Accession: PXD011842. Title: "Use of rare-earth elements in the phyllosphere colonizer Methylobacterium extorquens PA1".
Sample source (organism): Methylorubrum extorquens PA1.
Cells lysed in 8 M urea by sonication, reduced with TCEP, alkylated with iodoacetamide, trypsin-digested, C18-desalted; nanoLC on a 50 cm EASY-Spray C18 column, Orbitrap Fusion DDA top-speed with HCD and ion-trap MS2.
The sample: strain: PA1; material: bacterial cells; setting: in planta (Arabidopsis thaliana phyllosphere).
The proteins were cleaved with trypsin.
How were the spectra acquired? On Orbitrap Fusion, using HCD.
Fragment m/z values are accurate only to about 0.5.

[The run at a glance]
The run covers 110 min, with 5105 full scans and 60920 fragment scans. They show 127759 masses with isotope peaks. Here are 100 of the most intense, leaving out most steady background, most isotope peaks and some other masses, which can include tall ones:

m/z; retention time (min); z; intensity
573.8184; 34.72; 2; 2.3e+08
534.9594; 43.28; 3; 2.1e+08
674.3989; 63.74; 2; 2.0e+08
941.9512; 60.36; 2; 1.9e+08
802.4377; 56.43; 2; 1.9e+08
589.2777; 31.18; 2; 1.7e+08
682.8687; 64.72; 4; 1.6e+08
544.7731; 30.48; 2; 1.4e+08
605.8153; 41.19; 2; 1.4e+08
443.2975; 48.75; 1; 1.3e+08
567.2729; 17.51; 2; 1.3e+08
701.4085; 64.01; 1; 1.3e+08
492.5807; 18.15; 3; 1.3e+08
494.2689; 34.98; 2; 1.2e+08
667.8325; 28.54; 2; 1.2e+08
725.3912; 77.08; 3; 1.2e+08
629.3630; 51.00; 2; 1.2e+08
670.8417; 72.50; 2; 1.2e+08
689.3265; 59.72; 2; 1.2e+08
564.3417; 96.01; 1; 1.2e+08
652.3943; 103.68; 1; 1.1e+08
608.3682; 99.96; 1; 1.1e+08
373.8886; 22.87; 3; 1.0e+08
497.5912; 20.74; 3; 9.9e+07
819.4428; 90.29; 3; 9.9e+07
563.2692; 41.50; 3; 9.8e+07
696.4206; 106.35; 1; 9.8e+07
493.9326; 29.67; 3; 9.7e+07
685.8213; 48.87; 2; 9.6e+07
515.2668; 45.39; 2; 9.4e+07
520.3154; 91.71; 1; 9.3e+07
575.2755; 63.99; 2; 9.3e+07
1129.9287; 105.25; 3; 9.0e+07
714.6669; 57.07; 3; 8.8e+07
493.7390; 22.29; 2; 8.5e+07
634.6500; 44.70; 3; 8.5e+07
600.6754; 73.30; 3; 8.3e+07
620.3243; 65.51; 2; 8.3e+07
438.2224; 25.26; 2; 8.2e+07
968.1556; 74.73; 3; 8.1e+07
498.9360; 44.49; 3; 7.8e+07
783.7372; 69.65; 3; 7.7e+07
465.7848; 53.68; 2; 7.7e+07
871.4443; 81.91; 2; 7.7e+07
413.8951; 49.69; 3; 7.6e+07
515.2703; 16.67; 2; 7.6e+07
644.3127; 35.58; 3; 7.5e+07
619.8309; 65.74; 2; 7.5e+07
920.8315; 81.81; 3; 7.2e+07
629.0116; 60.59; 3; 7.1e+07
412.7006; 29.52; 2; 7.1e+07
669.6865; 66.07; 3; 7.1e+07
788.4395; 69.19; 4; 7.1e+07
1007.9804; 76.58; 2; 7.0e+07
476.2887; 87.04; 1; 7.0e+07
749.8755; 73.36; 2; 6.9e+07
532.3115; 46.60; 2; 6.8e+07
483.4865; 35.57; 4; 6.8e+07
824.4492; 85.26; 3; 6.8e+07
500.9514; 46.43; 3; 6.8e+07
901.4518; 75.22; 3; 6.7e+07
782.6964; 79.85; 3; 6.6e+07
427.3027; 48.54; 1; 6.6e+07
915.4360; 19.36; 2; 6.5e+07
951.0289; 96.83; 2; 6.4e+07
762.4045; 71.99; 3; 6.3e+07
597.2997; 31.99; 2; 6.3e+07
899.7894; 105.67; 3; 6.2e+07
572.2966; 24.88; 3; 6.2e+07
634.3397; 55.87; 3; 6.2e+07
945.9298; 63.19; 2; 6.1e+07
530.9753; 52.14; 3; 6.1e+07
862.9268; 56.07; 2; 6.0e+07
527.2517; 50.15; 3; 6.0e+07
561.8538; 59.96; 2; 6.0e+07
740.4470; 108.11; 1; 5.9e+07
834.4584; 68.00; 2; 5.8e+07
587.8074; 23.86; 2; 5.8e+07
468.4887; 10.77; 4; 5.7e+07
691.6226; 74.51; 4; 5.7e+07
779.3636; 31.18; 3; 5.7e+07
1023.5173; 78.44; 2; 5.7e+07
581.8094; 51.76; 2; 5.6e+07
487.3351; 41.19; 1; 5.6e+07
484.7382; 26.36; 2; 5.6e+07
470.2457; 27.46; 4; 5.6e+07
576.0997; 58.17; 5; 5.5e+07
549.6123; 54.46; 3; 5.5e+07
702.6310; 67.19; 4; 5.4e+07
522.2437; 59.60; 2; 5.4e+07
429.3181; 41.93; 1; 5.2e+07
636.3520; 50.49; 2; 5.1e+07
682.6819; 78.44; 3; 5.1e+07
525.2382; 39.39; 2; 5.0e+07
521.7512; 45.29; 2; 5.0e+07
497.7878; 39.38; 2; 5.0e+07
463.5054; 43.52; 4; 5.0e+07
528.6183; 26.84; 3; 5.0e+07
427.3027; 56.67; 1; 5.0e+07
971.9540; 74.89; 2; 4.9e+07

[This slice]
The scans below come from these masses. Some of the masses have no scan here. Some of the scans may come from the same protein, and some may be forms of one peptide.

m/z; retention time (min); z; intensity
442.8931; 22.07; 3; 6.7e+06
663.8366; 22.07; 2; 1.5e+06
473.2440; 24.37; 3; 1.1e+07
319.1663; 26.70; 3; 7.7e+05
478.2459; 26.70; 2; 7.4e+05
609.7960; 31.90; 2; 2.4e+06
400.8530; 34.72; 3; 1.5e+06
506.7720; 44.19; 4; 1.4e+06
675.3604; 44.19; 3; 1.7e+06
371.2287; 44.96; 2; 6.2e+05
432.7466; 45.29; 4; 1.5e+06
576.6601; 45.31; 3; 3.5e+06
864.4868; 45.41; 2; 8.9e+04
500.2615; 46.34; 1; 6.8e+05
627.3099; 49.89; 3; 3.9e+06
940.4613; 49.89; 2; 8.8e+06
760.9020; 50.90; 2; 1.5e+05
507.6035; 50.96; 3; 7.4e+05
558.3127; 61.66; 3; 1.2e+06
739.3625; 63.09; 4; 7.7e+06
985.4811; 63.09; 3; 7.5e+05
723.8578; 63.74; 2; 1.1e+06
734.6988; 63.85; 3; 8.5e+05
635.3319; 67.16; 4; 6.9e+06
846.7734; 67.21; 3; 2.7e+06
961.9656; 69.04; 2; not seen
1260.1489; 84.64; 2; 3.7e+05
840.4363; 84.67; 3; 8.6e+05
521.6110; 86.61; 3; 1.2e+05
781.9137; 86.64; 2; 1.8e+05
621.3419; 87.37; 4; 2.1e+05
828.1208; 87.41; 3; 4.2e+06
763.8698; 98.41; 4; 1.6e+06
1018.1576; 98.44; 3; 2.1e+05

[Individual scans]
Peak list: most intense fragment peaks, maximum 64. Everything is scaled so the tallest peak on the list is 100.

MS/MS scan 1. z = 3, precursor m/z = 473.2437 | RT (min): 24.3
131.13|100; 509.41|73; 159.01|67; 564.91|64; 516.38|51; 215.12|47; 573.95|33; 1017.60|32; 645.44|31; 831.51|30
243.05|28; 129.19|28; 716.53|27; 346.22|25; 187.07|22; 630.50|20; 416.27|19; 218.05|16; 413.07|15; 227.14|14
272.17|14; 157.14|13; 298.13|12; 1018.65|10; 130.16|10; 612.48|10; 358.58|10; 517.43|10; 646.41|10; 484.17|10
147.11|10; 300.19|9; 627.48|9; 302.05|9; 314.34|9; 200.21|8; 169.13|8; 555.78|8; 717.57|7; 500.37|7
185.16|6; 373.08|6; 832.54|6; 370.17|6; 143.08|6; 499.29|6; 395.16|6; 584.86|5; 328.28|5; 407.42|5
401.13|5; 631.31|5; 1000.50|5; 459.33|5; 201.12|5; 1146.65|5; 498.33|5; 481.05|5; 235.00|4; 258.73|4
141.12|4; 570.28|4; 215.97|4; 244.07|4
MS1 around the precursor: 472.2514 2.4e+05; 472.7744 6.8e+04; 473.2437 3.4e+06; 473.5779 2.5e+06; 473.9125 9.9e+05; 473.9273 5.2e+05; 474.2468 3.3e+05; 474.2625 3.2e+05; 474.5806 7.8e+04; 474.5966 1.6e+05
Proposed peptide: SALEGEDAEGIKAK, probability 0.99
Fragment matches: 147.11 y1, 218.05 y2, 346.22 y3, 459.33 y4, 516.38 y5, 258.73 y5++, 645.44 y6, 716.53 y7, 358.58 y7++, 831.51 y8, 416.27 y8++, 481.05 y9++, 1017.60 y10, 509.41 y10++, 1146.65 y11, 573.95 y11++, 630.50 y12++, 159.01 b2, 272.17 b3, 401.13 b4, 129.19 y1-H2O, 200.21 y2-H2O, 328.28 y3-H2O, 498.33 y5-H2O, 499.29 y5-NH3, 407.42 y8-H2O++, 1000.50 y10-NH3, 500.37 y10-H2O++, 564.91 y11-H2O++, 141.12 b2-H2O, 131.13 a2, 627.48 b13-H2O++ or y6-H2O, 517.43 y5 13C, 646.41 y6 13C, 717.57 y7 13C, 832.54 y8 13C, 1018.65 y10 13C

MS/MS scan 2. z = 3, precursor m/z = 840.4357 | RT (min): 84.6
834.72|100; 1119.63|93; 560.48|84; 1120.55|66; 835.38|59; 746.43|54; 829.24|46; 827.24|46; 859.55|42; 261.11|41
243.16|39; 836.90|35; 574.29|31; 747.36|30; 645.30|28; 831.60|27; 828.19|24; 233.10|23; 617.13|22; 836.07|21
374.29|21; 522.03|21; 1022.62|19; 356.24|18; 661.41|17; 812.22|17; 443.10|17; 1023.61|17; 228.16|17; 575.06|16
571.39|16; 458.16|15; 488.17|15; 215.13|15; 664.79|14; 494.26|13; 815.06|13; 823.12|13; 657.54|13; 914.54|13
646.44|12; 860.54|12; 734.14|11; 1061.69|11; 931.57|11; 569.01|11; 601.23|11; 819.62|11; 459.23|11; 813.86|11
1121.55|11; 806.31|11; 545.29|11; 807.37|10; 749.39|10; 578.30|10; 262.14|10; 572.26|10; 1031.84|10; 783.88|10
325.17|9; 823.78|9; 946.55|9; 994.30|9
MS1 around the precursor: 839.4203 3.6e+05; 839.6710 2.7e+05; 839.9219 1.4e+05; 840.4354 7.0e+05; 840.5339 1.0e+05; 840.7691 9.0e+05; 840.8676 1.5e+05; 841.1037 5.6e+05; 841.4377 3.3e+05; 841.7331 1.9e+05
Proposed peptide: IELSSATQTEINLPYITADASGPK, probability 0.99
Fragment matches: 574.29 y6, 645.30 y7, 746.43 y8, 859.55 y9, 1022.62 y10, 1119.63 y11, 560.48 y11++, 617.13 y12++, 243.16 b2, 356.24 b3, 931.57 b9, 749.39 b14++, 215.13 a2, 834.72 precursor-H2O+++, 646.44 y7 13C, 747.36 y8 13C, 860.54 y9 13C, 1120.55 y11 13C

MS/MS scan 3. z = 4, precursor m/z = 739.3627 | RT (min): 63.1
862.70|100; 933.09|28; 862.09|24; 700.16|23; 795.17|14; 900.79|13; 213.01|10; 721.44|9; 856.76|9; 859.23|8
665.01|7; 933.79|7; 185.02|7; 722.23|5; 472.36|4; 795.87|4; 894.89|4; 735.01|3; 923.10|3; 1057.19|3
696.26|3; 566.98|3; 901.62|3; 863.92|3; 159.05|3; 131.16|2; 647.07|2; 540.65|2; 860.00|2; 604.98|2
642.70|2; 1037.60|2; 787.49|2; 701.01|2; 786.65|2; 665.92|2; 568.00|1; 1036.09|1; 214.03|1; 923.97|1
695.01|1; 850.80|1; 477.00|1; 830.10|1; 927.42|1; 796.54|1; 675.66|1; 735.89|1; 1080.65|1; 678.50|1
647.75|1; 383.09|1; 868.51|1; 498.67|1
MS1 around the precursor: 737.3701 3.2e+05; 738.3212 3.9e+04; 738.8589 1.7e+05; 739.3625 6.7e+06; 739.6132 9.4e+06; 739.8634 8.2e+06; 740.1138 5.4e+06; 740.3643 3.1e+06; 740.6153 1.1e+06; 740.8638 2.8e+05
Proposed peptide: ASPDPERMPEGAQFIARPC[Carbamidomethyl]AGEDILAR, probability 0.99
Fragment matches: 472.36 y4, 665.01 y12++, 721.44 y13++, 795.17 y14++, 859.23 y15++, 923.10 y17++, 862.09 y23+++, 900.79 y24+++, 933.09 y25+++, 159.05 b2, 131.16 a2

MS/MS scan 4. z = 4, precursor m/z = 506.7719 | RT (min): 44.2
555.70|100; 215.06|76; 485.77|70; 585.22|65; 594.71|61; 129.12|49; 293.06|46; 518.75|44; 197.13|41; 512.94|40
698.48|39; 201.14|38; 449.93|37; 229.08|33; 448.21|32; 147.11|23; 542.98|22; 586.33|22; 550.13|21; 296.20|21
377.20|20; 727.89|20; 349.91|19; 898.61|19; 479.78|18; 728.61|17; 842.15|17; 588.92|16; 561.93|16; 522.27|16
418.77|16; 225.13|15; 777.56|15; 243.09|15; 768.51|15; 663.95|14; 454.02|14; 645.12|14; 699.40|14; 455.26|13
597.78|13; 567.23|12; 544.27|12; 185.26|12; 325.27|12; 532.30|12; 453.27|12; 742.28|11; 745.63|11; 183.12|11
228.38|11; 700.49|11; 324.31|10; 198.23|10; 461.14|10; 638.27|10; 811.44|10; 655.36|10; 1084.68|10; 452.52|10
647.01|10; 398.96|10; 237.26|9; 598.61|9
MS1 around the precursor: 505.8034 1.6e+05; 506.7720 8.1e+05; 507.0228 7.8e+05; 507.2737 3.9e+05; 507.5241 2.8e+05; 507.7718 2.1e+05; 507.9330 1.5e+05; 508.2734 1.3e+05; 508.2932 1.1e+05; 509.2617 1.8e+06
Proposed peptide: ELVEVKNQGESLIHATEK, probability 0.99
Fragment matches: 147.11 y1, 377.20 y3, 448.21 y4, 585.22 y5, 293.06 y5++, 811.44 y7, 898.61 y8, 449.93 y8++, 1084.68 y10, 542.98 y10++, 727.89 y13++, 485.77 y13+++, 777.56 y14++, 518.75 y14+++, 842.15 y15++, 561.93 y15+++, 594.71 y16+++, 243.09 b2, 550.13 b15+++, 129.12 y1-H2O, 567.23 y5-H2O, 453.27 b4-H2O, 215.06 a2, 349.91 b6++ or y6++, 663.95 y12++ or b12++, 698.48 y6 or b6, 586.33 y5 13C

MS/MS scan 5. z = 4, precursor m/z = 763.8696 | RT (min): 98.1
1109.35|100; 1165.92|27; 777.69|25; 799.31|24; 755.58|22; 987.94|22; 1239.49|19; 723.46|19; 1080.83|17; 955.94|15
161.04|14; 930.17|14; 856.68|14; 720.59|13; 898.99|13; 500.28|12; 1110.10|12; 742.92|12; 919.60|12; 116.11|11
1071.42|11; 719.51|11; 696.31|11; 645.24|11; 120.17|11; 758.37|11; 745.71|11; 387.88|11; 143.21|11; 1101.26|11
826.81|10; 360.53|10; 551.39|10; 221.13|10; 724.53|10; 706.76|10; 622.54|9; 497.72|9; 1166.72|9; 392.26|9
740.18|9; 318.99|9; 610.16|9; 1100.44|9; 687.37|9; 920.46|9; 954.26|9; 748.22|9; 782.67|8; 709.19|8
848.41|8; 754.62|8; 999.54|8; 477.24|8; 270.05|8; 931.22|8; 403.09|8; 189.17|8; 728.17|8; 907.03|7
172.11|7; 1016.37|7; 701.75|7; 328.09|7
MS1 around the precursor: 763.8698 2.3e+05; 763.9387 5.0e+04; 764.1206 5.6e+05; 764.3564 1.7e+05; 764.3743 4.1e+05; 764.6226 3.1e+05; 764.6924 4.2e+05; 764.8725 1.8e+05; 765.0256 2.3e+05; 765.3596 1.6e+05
Proposed peptide: STNGDTFLGGEDFDNRVVEYLTAEFKK, probability 0.99
Fragment matches: 551.39 y4, 622.54 y5, 723.46 y6, 999.54 y8, 500.28 y8++, 799.31 y13++, 856.68 y14++, 930.17 y15++, 987.94 y16++, 701.75 y17+++, 1080.83 y18++, 1239.49 y21++, 189.17 b2, 161.04 a2, 1109.35 y19++ or b20++, 1165.92 y20++ or b21++, 120.17 immonium F, 724.53 y6 13C

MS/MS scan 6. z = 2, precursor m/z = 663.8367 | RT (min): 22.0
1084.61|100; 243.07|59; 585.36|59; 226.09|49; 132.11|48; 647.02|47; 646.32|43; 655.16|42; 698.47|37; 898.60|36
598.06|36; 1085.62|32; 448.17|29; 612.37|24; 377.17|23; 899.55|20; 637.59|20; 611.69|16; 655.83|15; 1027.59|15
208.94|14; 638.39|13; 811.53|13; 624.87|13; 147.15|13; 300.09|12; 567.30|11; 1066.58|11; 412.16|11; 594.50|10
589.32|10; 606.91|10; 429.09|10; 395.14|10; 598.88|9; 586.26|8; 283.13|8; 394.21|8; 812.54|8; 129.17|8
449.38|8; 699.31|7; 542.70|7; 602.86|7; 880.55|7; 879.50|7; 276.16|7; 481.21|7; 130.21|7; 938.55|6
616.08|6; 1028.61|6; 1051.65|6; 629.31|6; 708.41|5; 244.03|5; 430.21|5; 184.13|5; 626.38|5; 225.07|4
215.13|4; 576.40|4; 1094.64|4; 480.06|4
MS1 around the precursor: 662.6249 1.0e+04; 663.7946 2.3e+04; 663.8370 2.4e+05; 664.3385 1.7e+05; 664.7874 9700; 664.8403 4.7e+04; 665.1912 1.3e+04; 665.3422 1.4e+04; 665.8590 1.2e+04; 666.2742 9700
Against scan 4, the neutral mass is about 697.40 Da lighter. Recurring here: that scan's y1, y3, y4, y5, y7, y8 and y10.
Proposed peptide: NQGESLIHATEK, probability 0.99
Fragment matches: 147.15 y1, 276.16 y2, 377.17 y3, 448.17 y4, 585.36 y5, 698.47 y6, 811.53 y7, 898.60 y8, 1027.59 y9, 1084.61 y10, 606.91 y11++, 243.07 b2, 300.09 b3, 429.09 b4, 629.31 b6, 879.50 b8, 1051.65 b10, 129.17 y1-H2O, 567.30 y5-H2O, 880.55 y8-H2O, 1066.58 y10-H2O, 225.07 b2-H2O, 226.09 b2-NH3, 283.13 b3-NH3, 412.16 b4-NH3, 612.37 b6-NH3, 215.13 a2, 655.16 precursor-H2O++, 586.26 y5 13C, 699.31 y6 13C, 812.54 y7 13C, 899.55 y8 13C, 1028.61 y9 13C, 1085.62 y10 13C

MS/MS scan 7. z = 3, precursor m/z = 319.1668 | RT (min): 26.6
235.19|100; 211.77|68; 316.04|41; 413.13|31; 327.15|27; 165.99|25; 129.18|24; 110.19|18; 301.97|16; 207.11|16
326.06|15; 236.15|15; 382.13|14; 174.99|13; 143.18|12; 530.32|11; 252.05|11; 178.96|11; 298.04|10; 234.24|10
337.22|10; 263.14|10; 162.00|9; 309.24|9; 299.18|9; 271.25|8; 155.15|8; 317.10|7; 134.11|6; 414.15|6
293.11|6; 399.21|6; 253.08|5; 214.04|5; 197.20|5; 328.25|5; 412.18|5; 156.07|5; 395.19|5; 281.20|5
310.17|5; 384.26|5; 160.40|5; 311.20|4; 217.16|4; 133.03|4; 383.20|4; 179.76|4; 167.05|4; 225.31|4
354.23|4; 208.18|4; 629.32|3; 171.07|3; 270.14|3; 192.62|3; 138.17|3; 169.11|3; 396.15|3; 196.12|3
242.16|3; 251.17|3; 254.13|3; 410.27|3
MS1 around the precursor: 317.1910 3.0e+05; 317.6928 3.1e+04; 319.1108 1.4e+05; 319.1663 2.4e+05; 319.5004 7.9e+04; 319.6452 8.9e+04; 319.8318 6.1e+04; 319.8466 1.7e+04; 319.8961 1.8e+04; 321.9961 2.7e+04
Proposed peptide: LKGLMPHC[Carbamidomethyl], probability 0.95
Fragment matches: 178.96 y1, 316.04 y2, 413.13 y3, 242.16 b2, 412.18 b4, 298.04 y2-H2O, 263.14 b5-H2O++, 271.25 a3, 207.11 y3++ or b4++, 110.19 immonium H, 414.15 y3 13C

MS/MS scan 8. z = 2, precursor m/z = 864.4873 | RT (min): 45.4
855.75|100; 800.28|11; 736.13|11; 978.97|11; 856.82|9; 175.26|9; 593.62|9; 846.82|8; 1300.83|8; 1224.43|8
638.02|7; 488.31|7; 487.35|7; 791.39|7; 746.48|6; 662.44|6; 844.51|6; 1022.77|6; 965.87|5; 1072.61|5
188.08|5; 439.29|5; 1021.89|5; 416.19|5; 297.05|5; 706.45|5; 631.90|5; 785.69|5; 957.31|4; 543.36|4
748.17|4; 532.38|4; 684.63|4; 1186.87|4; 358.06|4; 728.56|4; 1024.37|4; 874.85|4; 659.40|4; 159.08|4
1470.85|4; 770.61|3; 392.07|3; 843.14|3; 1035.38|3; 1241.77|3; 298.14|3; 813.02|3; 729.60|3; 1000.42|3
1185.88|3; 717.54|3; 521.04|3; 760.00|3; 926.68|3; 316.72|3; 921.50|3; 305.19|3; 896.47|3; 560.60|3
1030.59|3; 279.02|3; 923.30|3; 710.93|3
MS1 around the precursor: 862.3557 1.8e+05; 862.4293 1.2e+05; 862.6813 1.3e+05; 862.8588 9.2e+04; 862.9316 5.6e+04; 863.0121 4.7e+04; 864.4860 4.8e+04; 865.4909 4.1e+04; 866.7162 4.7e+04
Proposed peptide: EQGIDLTKDKLALQR, probability 0.99
Fragment matches: 175.26 y1, 416.19 y3, 487.35 y4, 728.56 y6, 1072.61 y9, 1185.88 y10, 593.62 y10++, 1300.83 y11, 1470.85 y13, 736.13 y13++, 800.28 y14++, 543.36 b5, 1000.42 b9, 1241.77 b11, 297.05 b3-H2O, 855.75 precursor-H2O++

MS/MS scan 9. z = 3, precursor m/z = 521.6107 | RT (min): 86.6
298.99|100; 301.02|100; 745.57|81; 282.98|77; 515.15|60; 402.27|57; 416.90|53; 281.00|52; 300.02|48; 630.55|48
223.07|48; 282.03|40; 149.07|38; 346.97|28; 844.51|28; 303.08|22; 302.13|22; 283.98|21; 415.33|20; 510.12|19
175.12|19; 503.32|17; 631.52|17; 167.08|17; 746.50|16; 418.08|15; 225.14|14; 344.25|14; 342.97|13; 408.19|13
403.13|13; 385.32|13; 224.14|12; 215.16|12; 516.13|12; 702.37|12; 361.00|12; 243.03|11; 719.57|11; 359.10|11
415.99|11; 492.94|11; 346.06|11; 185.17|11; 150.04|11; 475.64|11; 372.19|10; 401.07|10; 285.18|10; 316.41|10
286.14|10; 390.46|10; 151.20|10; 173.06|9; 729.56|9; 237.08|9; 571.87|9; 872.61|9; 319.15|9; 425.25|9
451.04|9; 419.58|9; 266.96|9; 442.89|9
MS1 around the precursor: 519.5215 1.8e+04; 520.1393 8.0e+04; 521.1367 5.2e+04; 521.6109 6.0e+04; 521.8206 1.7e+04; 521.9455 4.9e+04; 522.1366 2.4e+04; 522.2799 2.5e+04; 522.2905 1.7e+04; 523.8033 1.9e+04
Proposed peptide: [Carbamyl]-AKFESLVDDLVQR, probability 0.85 or none of these, probability 0.15
Fragment matches: 175.12 y1, 303.08 y2, 402.27 y3, 515.15 y4, 630.55 y5, 745.57 y6, 844.51 y7, 243.03 b2, 225.14 b2-H2O, 372.19 b3-H2O, 215.16 a2, 403.13 y3 13C, 516.13 y4 13C, 631.52 y5 13C, 746.50 y6 13C

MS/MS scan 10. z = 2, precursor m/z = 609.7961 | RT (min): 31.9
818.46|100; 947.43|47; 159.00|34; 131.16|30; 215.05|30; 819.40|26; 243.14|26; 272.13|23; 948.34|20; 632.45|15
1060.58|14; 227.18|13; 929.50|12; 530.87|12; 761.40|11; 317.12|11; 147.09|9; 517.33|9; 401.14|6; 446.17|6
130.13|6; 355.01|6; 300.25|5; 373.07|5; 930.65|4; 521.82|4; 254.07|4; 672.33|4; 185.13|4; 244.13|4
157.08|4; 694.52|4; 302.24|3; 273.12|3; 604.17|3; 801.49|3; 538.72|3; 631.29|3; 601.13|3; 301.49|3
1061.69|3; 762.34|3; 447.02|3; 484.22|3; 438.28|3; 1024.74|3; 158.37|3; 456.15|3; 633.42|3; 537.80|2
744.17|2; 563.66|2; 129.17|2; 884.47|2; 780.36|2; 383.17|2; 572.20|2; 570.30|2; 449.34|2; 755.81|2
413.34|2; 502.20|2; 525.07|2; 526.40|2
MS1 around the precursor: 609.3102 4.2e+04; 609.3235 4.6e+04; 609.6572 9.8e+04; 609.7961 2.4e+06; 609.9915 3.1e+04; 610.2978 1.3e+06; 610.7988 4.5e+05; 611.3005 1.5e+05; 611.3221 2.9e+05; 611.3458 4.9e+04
Compared with scan 1, this peptide measures about 199.13 Da lighter. Shared peaks include that scan's b2, b3, b4 and y1. Shifted by that mass: that scan's y5 to 317.12 (y3 here), y6 to 446.17 (y4 here), y7 to 517.33 (y5 here), y8 to 632.45 (y6 here), y10 to 818.46 (y8 here).
Proposed peptide: SALEGEDAEGIK, probability 0.99
Fragment matches: 147.09 y1, 317.12 y3, 446.17 y4, 517.33 y5, 632.45 y6, 761.40 y7, 818.46 y8, 947.43 y9, 1060.58 y10, 530.87 y10++, 159.00 b2, 272.13 b3, 401.14 b4, 129.17 y1-H2O, 130.13 y1-NH3, 243.14 y2-NH3, 300.25 y3-NH3, 929.50 y9-H2O, 254.07 b3-H2O, 383.17 b4-H2O, 884.47 b9-H2O, 131.16 a2, 633.42 y6 13C, 762.34 y7 13C, 819.40 y8 13C, 930.65 y9-H2O 13C, 948.34 y9 13C, 1061.69 y10 13C

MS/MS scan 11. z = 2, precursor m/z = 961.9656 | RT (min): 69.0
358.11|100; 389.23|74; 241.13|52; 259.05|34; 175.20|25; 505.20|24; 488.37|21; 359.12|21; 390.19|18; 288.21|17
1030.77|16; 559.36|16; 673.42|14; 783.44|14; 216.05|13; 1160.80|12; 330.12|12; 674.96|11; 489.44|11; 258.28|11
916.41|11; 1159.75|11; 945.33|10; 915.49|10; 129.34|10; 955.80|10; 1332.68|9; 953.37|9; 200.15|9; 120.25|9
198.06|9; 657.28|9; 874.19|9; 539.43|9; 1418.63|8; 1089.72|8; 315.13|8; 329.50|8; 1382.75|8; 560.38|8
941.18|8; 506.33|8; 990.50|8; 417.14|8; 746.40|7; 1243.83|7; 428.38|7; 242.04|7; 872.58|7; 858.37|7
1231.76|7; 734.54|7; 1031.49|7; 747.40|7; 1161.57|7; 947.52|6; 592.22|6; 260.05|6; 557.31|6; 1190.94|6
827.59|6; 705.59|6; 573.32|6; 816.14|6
Proposed peptide: [Carbamyl]-SQVFSTAEDNQNAVTIR, probability 0.90
Fragment matches: 175.20 y1, 288.21 y2, 389.23 y3, 488.37 y4, 559.36 y5, 673.42 y6, 915.49 y8, 1159.75 y10, 259.05 b2, 358.11 b3, 505.20 b4, 592.22 b5, 241.13 b2-H2O, 746.40 b7-H2O, 990.50 b9-H2O, 330.12 a3, 783.44 y7-H2O or y14++, 1418.63 y13 or b13-NH3, 120.25 immonium F, 359.12 b3 13C, 390.19 y3 13C, 506.33 b4 13C, 560.38 y5 13C

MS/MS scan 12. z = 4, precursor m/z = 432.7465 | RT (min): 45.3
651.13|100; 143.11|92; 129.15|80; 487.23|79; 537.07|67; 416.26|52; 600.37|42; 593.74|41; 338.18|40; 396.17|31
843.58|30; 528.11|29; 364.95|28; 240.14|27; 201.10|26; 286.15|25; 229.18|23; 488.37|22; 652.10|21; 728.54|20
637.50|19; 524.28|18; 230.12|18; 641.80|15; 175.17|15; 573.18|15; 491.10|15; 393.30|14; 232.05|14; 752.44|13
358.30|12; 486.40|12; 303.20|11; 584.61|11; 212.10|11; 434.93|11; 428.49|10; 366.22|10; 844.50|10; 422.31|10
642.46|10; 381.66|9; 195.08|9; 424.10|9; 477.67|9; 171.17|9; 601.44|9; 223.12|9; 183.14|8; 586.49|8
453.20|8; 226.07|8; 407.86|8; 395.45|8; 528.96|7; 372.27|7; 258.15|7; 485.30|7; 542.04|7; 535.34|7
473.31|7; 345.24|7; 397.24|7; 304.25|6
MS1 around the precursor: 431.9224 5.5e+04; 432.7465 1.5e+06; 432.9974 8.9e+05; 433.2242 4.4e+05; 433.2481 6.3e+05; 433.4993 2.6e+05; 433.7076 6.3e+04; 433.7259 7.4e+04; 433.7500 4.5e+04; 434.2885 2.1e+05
Same neutral mass as scan 8, in a different charge state and at about the same time. The peaks in common include scan 8's y1, y3, y4, y6 and y10++.
Proposed peptide: EQGIDLTKDKLALQR, probability 0.99
Fragment matches: 175.17 y1, 303.20 y2, 416.26 y3, 487.23 y4, 600.37 y5, 728.54 y6, 364.95 y6++, 843.58 y7, 422.31 y7++, 486.40 y8++, 537.07 y9++, 593.74 y10++, 396.17 y10+++, 651.13 y11++, 258.15 b2, 286.15 y2-NH3, 240.14 b2-H2O, 488.37 y4 13C, 601.44 y5 13C, 844.50 y7 13C

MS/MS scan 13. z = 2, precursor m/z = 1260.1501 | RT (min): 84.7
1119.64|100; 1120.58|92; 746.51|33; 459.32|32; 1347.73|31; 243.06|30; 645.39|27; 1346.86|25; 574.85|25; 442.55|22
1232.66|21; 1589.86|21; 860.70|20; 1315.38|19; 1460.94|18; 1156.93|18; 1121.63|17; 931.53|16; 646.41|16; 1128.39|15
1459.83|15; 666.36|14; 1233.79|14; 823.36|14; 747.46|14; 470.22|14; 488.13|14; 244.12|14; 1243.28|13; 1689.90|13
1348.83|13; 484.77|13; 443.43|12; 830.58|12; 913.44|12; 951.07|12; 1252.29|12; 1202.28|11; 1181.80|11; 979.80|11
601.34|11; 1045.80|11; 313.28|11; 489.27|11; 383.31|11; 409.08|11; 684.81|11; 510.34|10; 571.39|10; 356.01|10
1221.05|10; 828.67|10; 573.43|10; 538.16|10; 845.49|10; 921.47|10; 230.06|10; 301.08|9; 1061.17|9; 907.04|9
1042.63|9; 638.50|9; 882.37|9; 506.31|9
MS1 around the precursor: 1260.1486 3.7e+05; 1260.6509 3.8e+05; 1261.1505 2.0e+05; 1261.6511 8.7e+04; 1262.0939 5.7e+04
Same neutral mass as scan 2, at another charge and at about the same time. Shared peaks include that scan's b2, b9, y7, y8 and y11.
Proposed peptide: IELSSATQTEINLPYITADASGPK, probability 0.99
Fragment matches: 459.32 y5, 645.39 y7, 746.51 y8, 1119.64 y11, 1232.66 y12, 1346.86 y13, 1459.83 y14, 1689.90 y16, 845.49 y16++, 243.06 b2, 601.34 b6, 830.58 b8, 931.53 b9, 913.44 b9-H2O, 1042.63 b10-H2O, 573.43 a6, 747.46 y8 13C, 1233.79 y12 13C

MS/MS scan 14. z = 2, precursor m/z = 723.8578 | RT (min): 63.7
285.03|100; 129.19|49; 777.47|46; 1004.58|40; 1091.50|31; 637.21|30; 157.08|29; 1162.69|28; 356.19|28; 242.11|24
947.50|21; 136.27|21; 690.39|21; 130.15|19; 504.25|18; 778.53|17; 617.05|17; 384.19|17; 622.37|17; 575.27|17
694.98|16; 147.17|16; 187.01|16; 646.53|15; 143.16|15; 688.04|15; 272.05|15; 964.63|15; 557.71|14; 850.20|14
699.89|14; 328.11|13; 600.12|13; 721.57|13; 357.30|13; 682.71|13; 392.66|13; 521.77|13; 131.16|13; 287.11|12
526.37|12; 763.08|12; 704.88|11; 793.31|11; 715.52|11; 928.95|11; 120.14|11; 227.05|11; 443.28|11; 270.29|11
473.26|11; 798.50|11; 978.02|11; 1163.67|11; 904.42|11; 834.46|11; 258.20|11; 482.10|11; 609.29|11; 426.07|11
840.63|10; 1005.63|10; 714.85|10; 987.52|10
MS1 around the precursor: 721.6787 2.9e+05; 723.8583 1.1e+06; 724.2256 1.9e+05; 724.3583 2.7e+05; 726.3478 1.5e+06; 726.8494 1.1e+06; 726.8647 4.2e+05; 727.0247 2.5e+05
Proposed peptide: [Carbamyl]-IQASGGLSDADIEK, probability 0.90
Fragment matches: 147.17 y1, 504.25 y4, 575.27 y5, 690.39 y6, 777.47 y7, 947.50 y9, 1004.58 y10, 1091.50 y11, 1162.69 y12, 157.08 b1, 285.03 b2, 356.19 b3, 443.28 b4, 258.20 y2-H2O, 987.52 y10-NH3, 129.19 a1, 714.85 precursor-H2O++, 778.53 y7 13C, 1005.63 y10 13C, 1163.67 y12 13C

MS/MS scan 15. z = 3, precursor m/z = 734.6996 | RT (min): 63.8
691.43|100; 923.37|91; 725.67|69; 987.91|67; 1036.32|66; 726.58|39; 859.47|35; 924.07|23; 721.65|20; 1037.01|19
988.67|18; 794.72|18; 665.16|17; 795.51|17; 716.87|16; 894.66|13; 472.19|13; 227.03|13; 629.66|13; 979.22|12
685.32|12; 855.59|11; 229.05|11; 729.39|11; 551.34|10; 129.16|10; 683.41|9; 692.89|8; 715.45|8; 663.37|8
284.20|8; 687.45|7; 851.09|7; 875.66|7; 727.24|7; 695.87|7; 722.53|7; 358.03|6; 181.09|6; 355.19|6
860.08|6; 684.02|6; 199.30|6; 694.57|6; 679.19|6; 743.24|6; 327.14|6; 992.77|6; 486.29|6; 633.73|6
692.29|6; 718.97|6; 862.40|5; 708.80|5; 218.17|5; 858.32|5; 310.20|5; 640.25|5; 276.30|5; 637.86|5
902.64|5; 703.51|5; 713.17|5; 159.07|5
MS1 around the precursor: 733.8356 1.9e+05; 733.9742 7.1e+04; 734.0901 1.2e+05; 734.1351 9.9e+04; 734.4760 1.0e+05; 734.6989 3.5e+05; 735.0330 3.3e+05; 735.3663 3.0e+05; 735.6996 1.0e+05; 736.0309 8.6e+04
Compared with scan 3, this peptide measures about 752.34 Da lighter. The peaks in common include that scan's y4, y12++, y13++, y14++ and y17++.
Proposed peptide: MPEGAQFIARPC[Carbamidomethyl]AGEDILAR, probability 0.99
Fragment matches: 472.19 y4, 629.66 y11++, 665.16 y12++, 721.65 y13++, 794.72 y14++, 894.66 y16++, 923.37 y17++, 987.91 y18++, 1036.32 y19++, 691.43 y19+++, 229.05 b2, 358.03 b3, 486.29 b5, 715.45 b13++, 979.22 b18++, 743.24 b7-H2O, 551.34 y10++ or b10++

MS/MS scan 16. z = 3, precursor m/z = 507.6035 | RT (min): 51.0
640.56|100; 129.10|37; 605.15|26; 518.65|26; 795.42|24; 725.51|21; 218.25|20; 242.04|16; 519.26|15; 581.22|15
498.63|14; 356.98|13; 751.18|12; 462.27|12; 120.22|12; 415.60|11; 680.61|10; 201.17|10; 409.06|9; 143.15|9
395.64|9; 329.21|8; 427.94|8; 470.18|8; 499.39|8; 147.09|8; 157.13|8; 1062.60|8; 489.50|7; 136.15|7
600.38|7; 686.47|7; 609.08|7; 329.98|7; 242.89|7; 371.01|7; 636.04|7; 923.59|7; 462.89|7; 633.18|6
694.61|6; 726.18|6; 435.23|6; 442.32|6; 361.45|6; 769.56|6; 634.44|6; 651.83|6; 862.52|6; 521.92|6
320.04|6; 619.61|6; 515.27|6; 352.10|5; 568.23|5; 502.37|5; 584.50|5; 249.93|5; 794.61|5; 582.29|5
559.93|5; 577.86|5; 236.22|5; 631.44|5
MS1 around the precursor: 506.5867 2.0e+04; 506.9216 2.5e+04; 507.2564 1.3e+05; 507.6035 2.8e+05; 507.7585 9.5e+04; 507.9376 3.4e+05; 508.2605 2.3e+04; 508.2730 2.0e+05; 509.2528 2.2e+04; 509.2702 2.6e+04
Proposed peptide: AGIAGDIKDVYAEAK, probability 0.99
Fragment matches: 147.09 y1, 218.25 y2, 581.22 y5, 680.61 y6, 795.42 y7, 923.59 y8, 518.65 y9++, 605.15 y11++, 640.56 y12++, 725.51 y14++, 129.10 b2, 242.04 b3, 201.17 y2-NH3, 329.21 y3-H2O, 136.15 immonium Y, 582.29 y5 13C

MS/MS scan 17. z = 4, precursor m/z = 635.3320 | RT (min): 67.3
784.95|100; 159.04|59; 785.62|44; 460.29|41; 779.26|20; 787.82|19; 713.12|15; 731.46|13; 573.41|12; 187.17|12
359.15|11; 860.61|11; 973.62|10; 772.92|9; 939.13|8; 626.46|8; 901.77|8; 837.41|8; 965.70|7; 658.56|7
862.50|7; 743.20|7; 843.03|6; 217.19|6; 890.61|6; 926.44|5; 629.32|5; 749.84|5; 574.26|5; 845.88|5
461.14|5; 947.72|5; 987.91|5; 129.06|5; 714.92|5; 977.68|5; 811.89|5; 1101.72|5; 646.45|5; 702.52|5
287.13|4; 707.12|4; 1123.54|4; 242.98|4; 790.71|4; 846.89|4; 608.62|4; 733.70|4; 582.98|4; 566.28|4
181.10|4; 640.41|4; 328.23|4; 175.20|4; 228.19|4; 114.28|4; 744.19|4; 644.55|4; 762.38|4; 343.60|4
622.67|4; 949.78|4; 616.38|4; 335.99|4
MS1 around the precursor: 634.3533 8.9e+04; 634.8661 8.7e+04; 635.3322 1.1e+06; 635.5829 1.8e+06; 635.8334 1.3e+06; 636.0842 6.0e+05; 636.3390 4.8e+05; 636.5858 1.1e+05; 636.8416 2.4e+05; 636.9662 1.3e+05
Proposed peptide: SVSEYGDKVSAADKGAIESAITALR, probability 0.99
Fragment matches: 175.20 y1, 359.15 y3, 460.29 y4, 573.41 y5, 644.55 y6, 731.46 y7, 860.61 y8, 973.62 y9, 1101.72 y11, 787.82 y16++, 713.12 y21+++, 784.95 y23+++, 187.17 b2, 566.28 b5, 1123.54 b11, 626.46 y6-H2O, 939.13 b19-H2O++, 159.04 a2, 461.14 y4 13C, 574.26 y5 13C

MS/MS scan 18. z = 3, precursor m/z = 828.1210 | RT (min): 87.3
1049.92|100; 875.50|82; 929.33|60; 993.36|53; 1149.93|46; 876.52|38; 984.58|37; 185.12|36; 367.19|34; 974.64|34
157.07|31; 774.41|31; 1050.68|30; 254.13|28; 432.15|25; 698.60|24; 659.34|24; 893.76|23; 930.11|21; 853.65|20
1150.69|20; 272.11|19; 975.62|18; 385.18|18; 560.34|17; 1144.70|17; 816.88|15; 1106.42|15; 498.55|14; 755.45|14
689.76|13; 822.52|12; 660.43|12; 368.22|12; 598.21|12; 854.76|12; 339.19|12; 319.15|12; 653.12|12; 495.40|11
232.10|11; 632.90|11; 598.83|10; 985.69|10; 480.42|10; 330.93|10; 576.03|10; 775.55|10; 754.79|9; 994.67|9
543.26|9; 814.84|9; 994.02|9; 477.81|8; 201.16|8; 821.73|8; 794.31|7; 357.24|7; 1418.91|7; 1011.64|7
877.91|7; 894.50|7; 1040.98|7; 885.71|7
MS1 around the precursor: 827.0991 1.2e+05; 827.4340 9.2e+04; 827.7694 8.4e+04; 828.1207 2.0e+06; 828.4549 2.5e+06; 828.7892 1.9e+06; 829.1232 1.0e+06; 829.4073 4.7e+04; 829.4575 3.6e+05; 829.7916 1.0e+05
Proposed peptide: ALSILQARPDIC[Carbamidomethyl]GLVTDVQLSGR, probability 0.99
Fragment matches: 232.10 y2, 319.15 y3, 432.15 y4, 560.34 y5, 659.34 y6, 774.41 y7, 875.50 y8, 974.64 y9, 1144.70 y11, 653.12 y12++, 893.76 y16++, 929.33 y17++, 993.36 y18++, 1049.92 y19++, 1106.42 y20++, 1149.93 y21++, 185.12 b2, 272.11 b3, 385.18 b4, 853.65 b8, 698.60 b13++, 754.79 b14++, 543.26 y5-NH3, 254.13 b3-H2O, 367.19 b4-H2O, 357.24 a4, 157.07 y1-H2O or a2, 368.22 b4-H2O 13C, 660.43 y6 13C, 775.55 y7 13C, 854.76 b8 13C, 876.52 y8 13C, 975.62 y9 13C

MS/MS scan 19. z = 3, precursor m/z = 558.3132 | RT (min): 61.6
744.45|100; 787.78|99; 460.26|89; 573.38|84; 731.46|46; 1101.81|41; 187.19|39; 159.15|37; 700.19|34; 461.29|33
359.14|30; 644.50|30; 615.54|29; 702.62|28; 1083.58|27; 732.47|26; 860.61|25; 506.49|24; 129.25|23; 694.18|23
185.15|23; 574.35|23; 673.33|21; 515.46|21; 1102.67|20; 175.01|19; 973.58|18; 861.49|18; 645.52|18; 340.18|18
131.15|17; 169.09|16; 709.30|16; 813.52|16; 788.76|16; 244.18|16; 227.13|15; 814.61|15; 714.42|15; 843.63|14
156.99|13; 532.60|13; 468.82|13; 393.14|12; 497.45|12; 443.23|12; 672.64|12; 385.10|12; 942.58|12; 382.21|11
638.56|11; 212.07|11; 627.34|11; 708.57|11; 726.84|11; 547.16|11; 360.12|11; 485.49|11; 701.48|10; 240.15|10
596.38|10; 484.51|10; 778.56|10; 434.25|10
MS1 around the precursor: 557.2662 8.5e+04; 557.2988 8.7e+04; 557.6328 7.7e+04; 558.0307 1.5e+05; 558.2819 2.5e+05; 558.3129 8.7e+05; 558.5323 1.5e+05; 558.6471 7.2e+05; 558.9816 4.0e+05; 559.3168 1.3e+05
Against scan 17, this peptide measures about 865.38 Da lighter. Recurring here: that scan's y4, y5, y6, y7, y8, y9, y11 and y16++.
Proposed peptide: VSAADKGAIESAITALR, probability 0.99
Fragment matches: 175.01 y1, 359.14 y3, 460.26 y4, 573.38 y5, 644.50 y6, 731.46 y7, 860.61 y8, 973.58 y9, 1101.81 y11, 615.54 y12++, 673.33 y13++, 708.57 y14++, 787.78 y16++, 187.19 b2, 700.19 b8, 813.52 b9, 942.58 b10, 515.46 b11++, 714.42 y7-NH3, 169.09 b2-H2O, 240.15 b3-H2O, 506.49 b11-H2O++, 159.15 a2, 360.12 y3 13C, 461.29 y4 13C, 574.35 y5 13C, 732.47 y7 13C, 861.49 y8 13C, 1102.67 y11 13C

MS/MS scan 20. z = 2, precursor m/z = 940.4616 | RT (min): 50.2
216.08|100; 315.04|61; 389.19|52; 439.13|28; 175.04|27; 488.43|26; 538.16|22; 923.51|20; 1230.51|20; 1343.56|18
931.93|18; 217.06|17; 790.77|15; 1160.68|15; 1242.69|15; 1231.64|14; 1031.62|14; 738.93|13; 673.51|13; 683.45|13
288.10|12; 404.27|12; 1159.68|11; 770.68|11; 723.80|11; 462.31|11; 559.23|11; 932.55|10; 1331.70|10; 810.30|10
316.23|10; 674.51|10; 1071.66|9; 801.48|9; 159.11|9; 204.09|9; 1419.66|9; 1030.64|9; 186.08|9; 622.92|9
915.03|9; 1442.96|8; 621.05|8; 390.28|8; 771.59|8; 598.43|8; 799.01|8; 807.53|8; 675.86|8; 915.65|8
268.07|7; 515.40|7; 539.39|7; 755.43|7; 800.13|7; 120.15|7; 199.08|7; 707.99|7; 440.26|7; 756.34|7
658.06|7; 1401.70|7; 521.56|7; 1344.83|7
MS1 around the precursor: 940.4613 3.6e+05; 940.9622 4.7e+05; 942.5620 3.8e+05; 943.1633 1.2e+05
Compared with scan 11, the neutral mass is about 43.01 Da lighter. Recurring here: that scan's y1, y2, y3, y4, y5 and y6. Shifted by that mass: that scan's b2 to 216.08, b3 to 315.04, b4 to 462.31.
Proposed peptide: SQVFSTAEDNQNAVTIR, probability 0.99
Fragment matches: 175.04 y1, 288.10 y2, 389.19 y3, 488.43 y4, 559.23 y5, 673.51 y6, 801.48 y7, 1230.51 y11, 1331.70 y12, 216.08 b2, 315.04 b3, 462.31 b4, 1401.70 y13-NH3, 199.08 b2-NH3, 120.15 immonium F, 390.28 y3 13C, 1231.64 y11 13C

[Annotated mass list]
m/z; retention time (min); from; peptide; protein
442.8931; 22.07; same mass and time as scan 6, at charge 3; NQGESLIHATEK; dnaK
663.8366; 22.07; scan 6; NQGESLIHATEK; dnaK
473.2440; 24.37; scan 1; SALEGEDAEGIKAK; dnaK
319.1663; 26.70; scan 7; LKGLMPHC[Carbamidomethyl]; Response regulator (A0A1S1P836)
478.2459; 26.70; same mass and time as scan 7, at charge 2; LKGLMPHC[Carbamidomethyl]; Response regulator (A0A1S1P836)
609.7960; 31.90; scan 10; SALEGEDAEGIK; dnaK
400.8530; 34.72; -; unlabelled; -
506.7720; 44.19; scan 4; ELVEVKNQGESLIHATEK; dnaK
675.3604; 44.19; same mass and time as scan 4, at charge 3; ELVEVKNQGESLIHATEK; dnaK
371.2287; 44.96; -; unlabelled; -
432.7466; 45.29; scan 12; EQGIDLTKDKLALQR; dnaK
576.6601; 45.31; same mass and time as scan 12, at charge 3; EQGIDLTKDKLALQR; dnaK
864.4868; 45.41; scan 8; EQGIDLTKDKLALQR; dnaK
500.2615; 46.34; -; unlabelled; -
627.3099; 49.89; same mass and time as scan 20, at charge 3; SQVFSTAEDNQNAVTIR; dnaK
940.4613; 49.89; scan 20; SQVFSTAEDNQNAVTIR; dnaK
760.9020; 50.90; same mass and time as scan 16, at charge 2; AGIAGDIKDVYAEAK; UPF0335 protein BK022_24425 (A0A1S1P472)
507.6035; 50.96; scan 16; AGIAGDIKDVYAEAK; UPF0335 protein BK022_24425 (A0A1S1P472)
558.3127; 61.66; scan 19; VSAADKGAIESAITALR; dnaK
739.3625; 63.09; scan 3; ASPDPERMPEGAQFIARPC[Carbamidomethyl]AGEDILAR; Response regulator (A0A1S1P836)
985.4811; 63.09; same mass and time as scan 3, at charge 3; ASPDPERMPEGAQFIARPC[Carbamidomethyl]AGEDILAR; Response regulator (A0A1S1P836)
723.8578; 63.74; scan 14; [Carbamyl]-IQASGGLSDADIEK; dnaK
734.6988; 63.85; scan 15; MPEGAQFIARPC[Carbamidomethyl]AGEDILAR; Response regulator (A0A1S1P836)
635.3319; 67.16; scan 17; SVSEYGDKVSAADKGAIESAITALR; dnaK
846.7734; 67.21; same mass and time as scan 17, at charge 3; SVSEYGDKVSAADKGAIESAITALR; dnaK
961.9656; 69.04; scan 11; [Carbamyl]-SQVFSTAEDNQNAVTIR; dnaK
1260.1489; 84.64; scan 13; IELSSATQTEINLPYITADASGPK; dnaK
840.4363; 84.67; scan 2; IELSSATQTEINLPYITADASGPK; dnaK
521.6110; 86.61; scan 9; [Carbamyl]-AKFESLVDDLVQR; dnaK
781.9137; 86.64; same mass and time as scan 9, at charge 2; [Carbamyl]-AKFESLVDDLVQR; dnaK
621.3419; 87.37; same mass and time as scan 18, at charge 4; ALSILQARPDIC[Carbamidomethyl]GLVTDVQLSGR; Response regulator (A0A1S1P836)
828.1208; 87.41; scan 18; ALSILQARPDIC[Carbamidomethyl]GLVTDVQLSGR; Response regulator (A0A1S1P836)
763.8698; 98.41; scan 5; STNGDTFLGGEDFDNRVVEYLTAEFKK; dnaK
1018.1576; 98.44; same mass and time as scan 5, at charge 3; STNGDTFLGGEDFDNRVVEYLTAEFKK; dnaK

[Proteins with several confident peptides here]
- Scans 1, 2, 4, 5, 6, 8, 9, 10, 11, 12, 13, 14, 17, 19 and 20: 12 peptides of Chaperone protein DnaK (dnaK, A9W6R7, Methylorubrum extorquens). These scans cover residues 215-256, 266-289, 298-310, 418-434, 496-509 and 526-582 of its 639 residues.
- Scans 3, 7, 15 and 18: 4 peptides of Response regulator (BK022_14605, A0A1S1P836, Methylorubrum extorquens). These scans cover residues 50-72 and 98-132 of its 132 residues.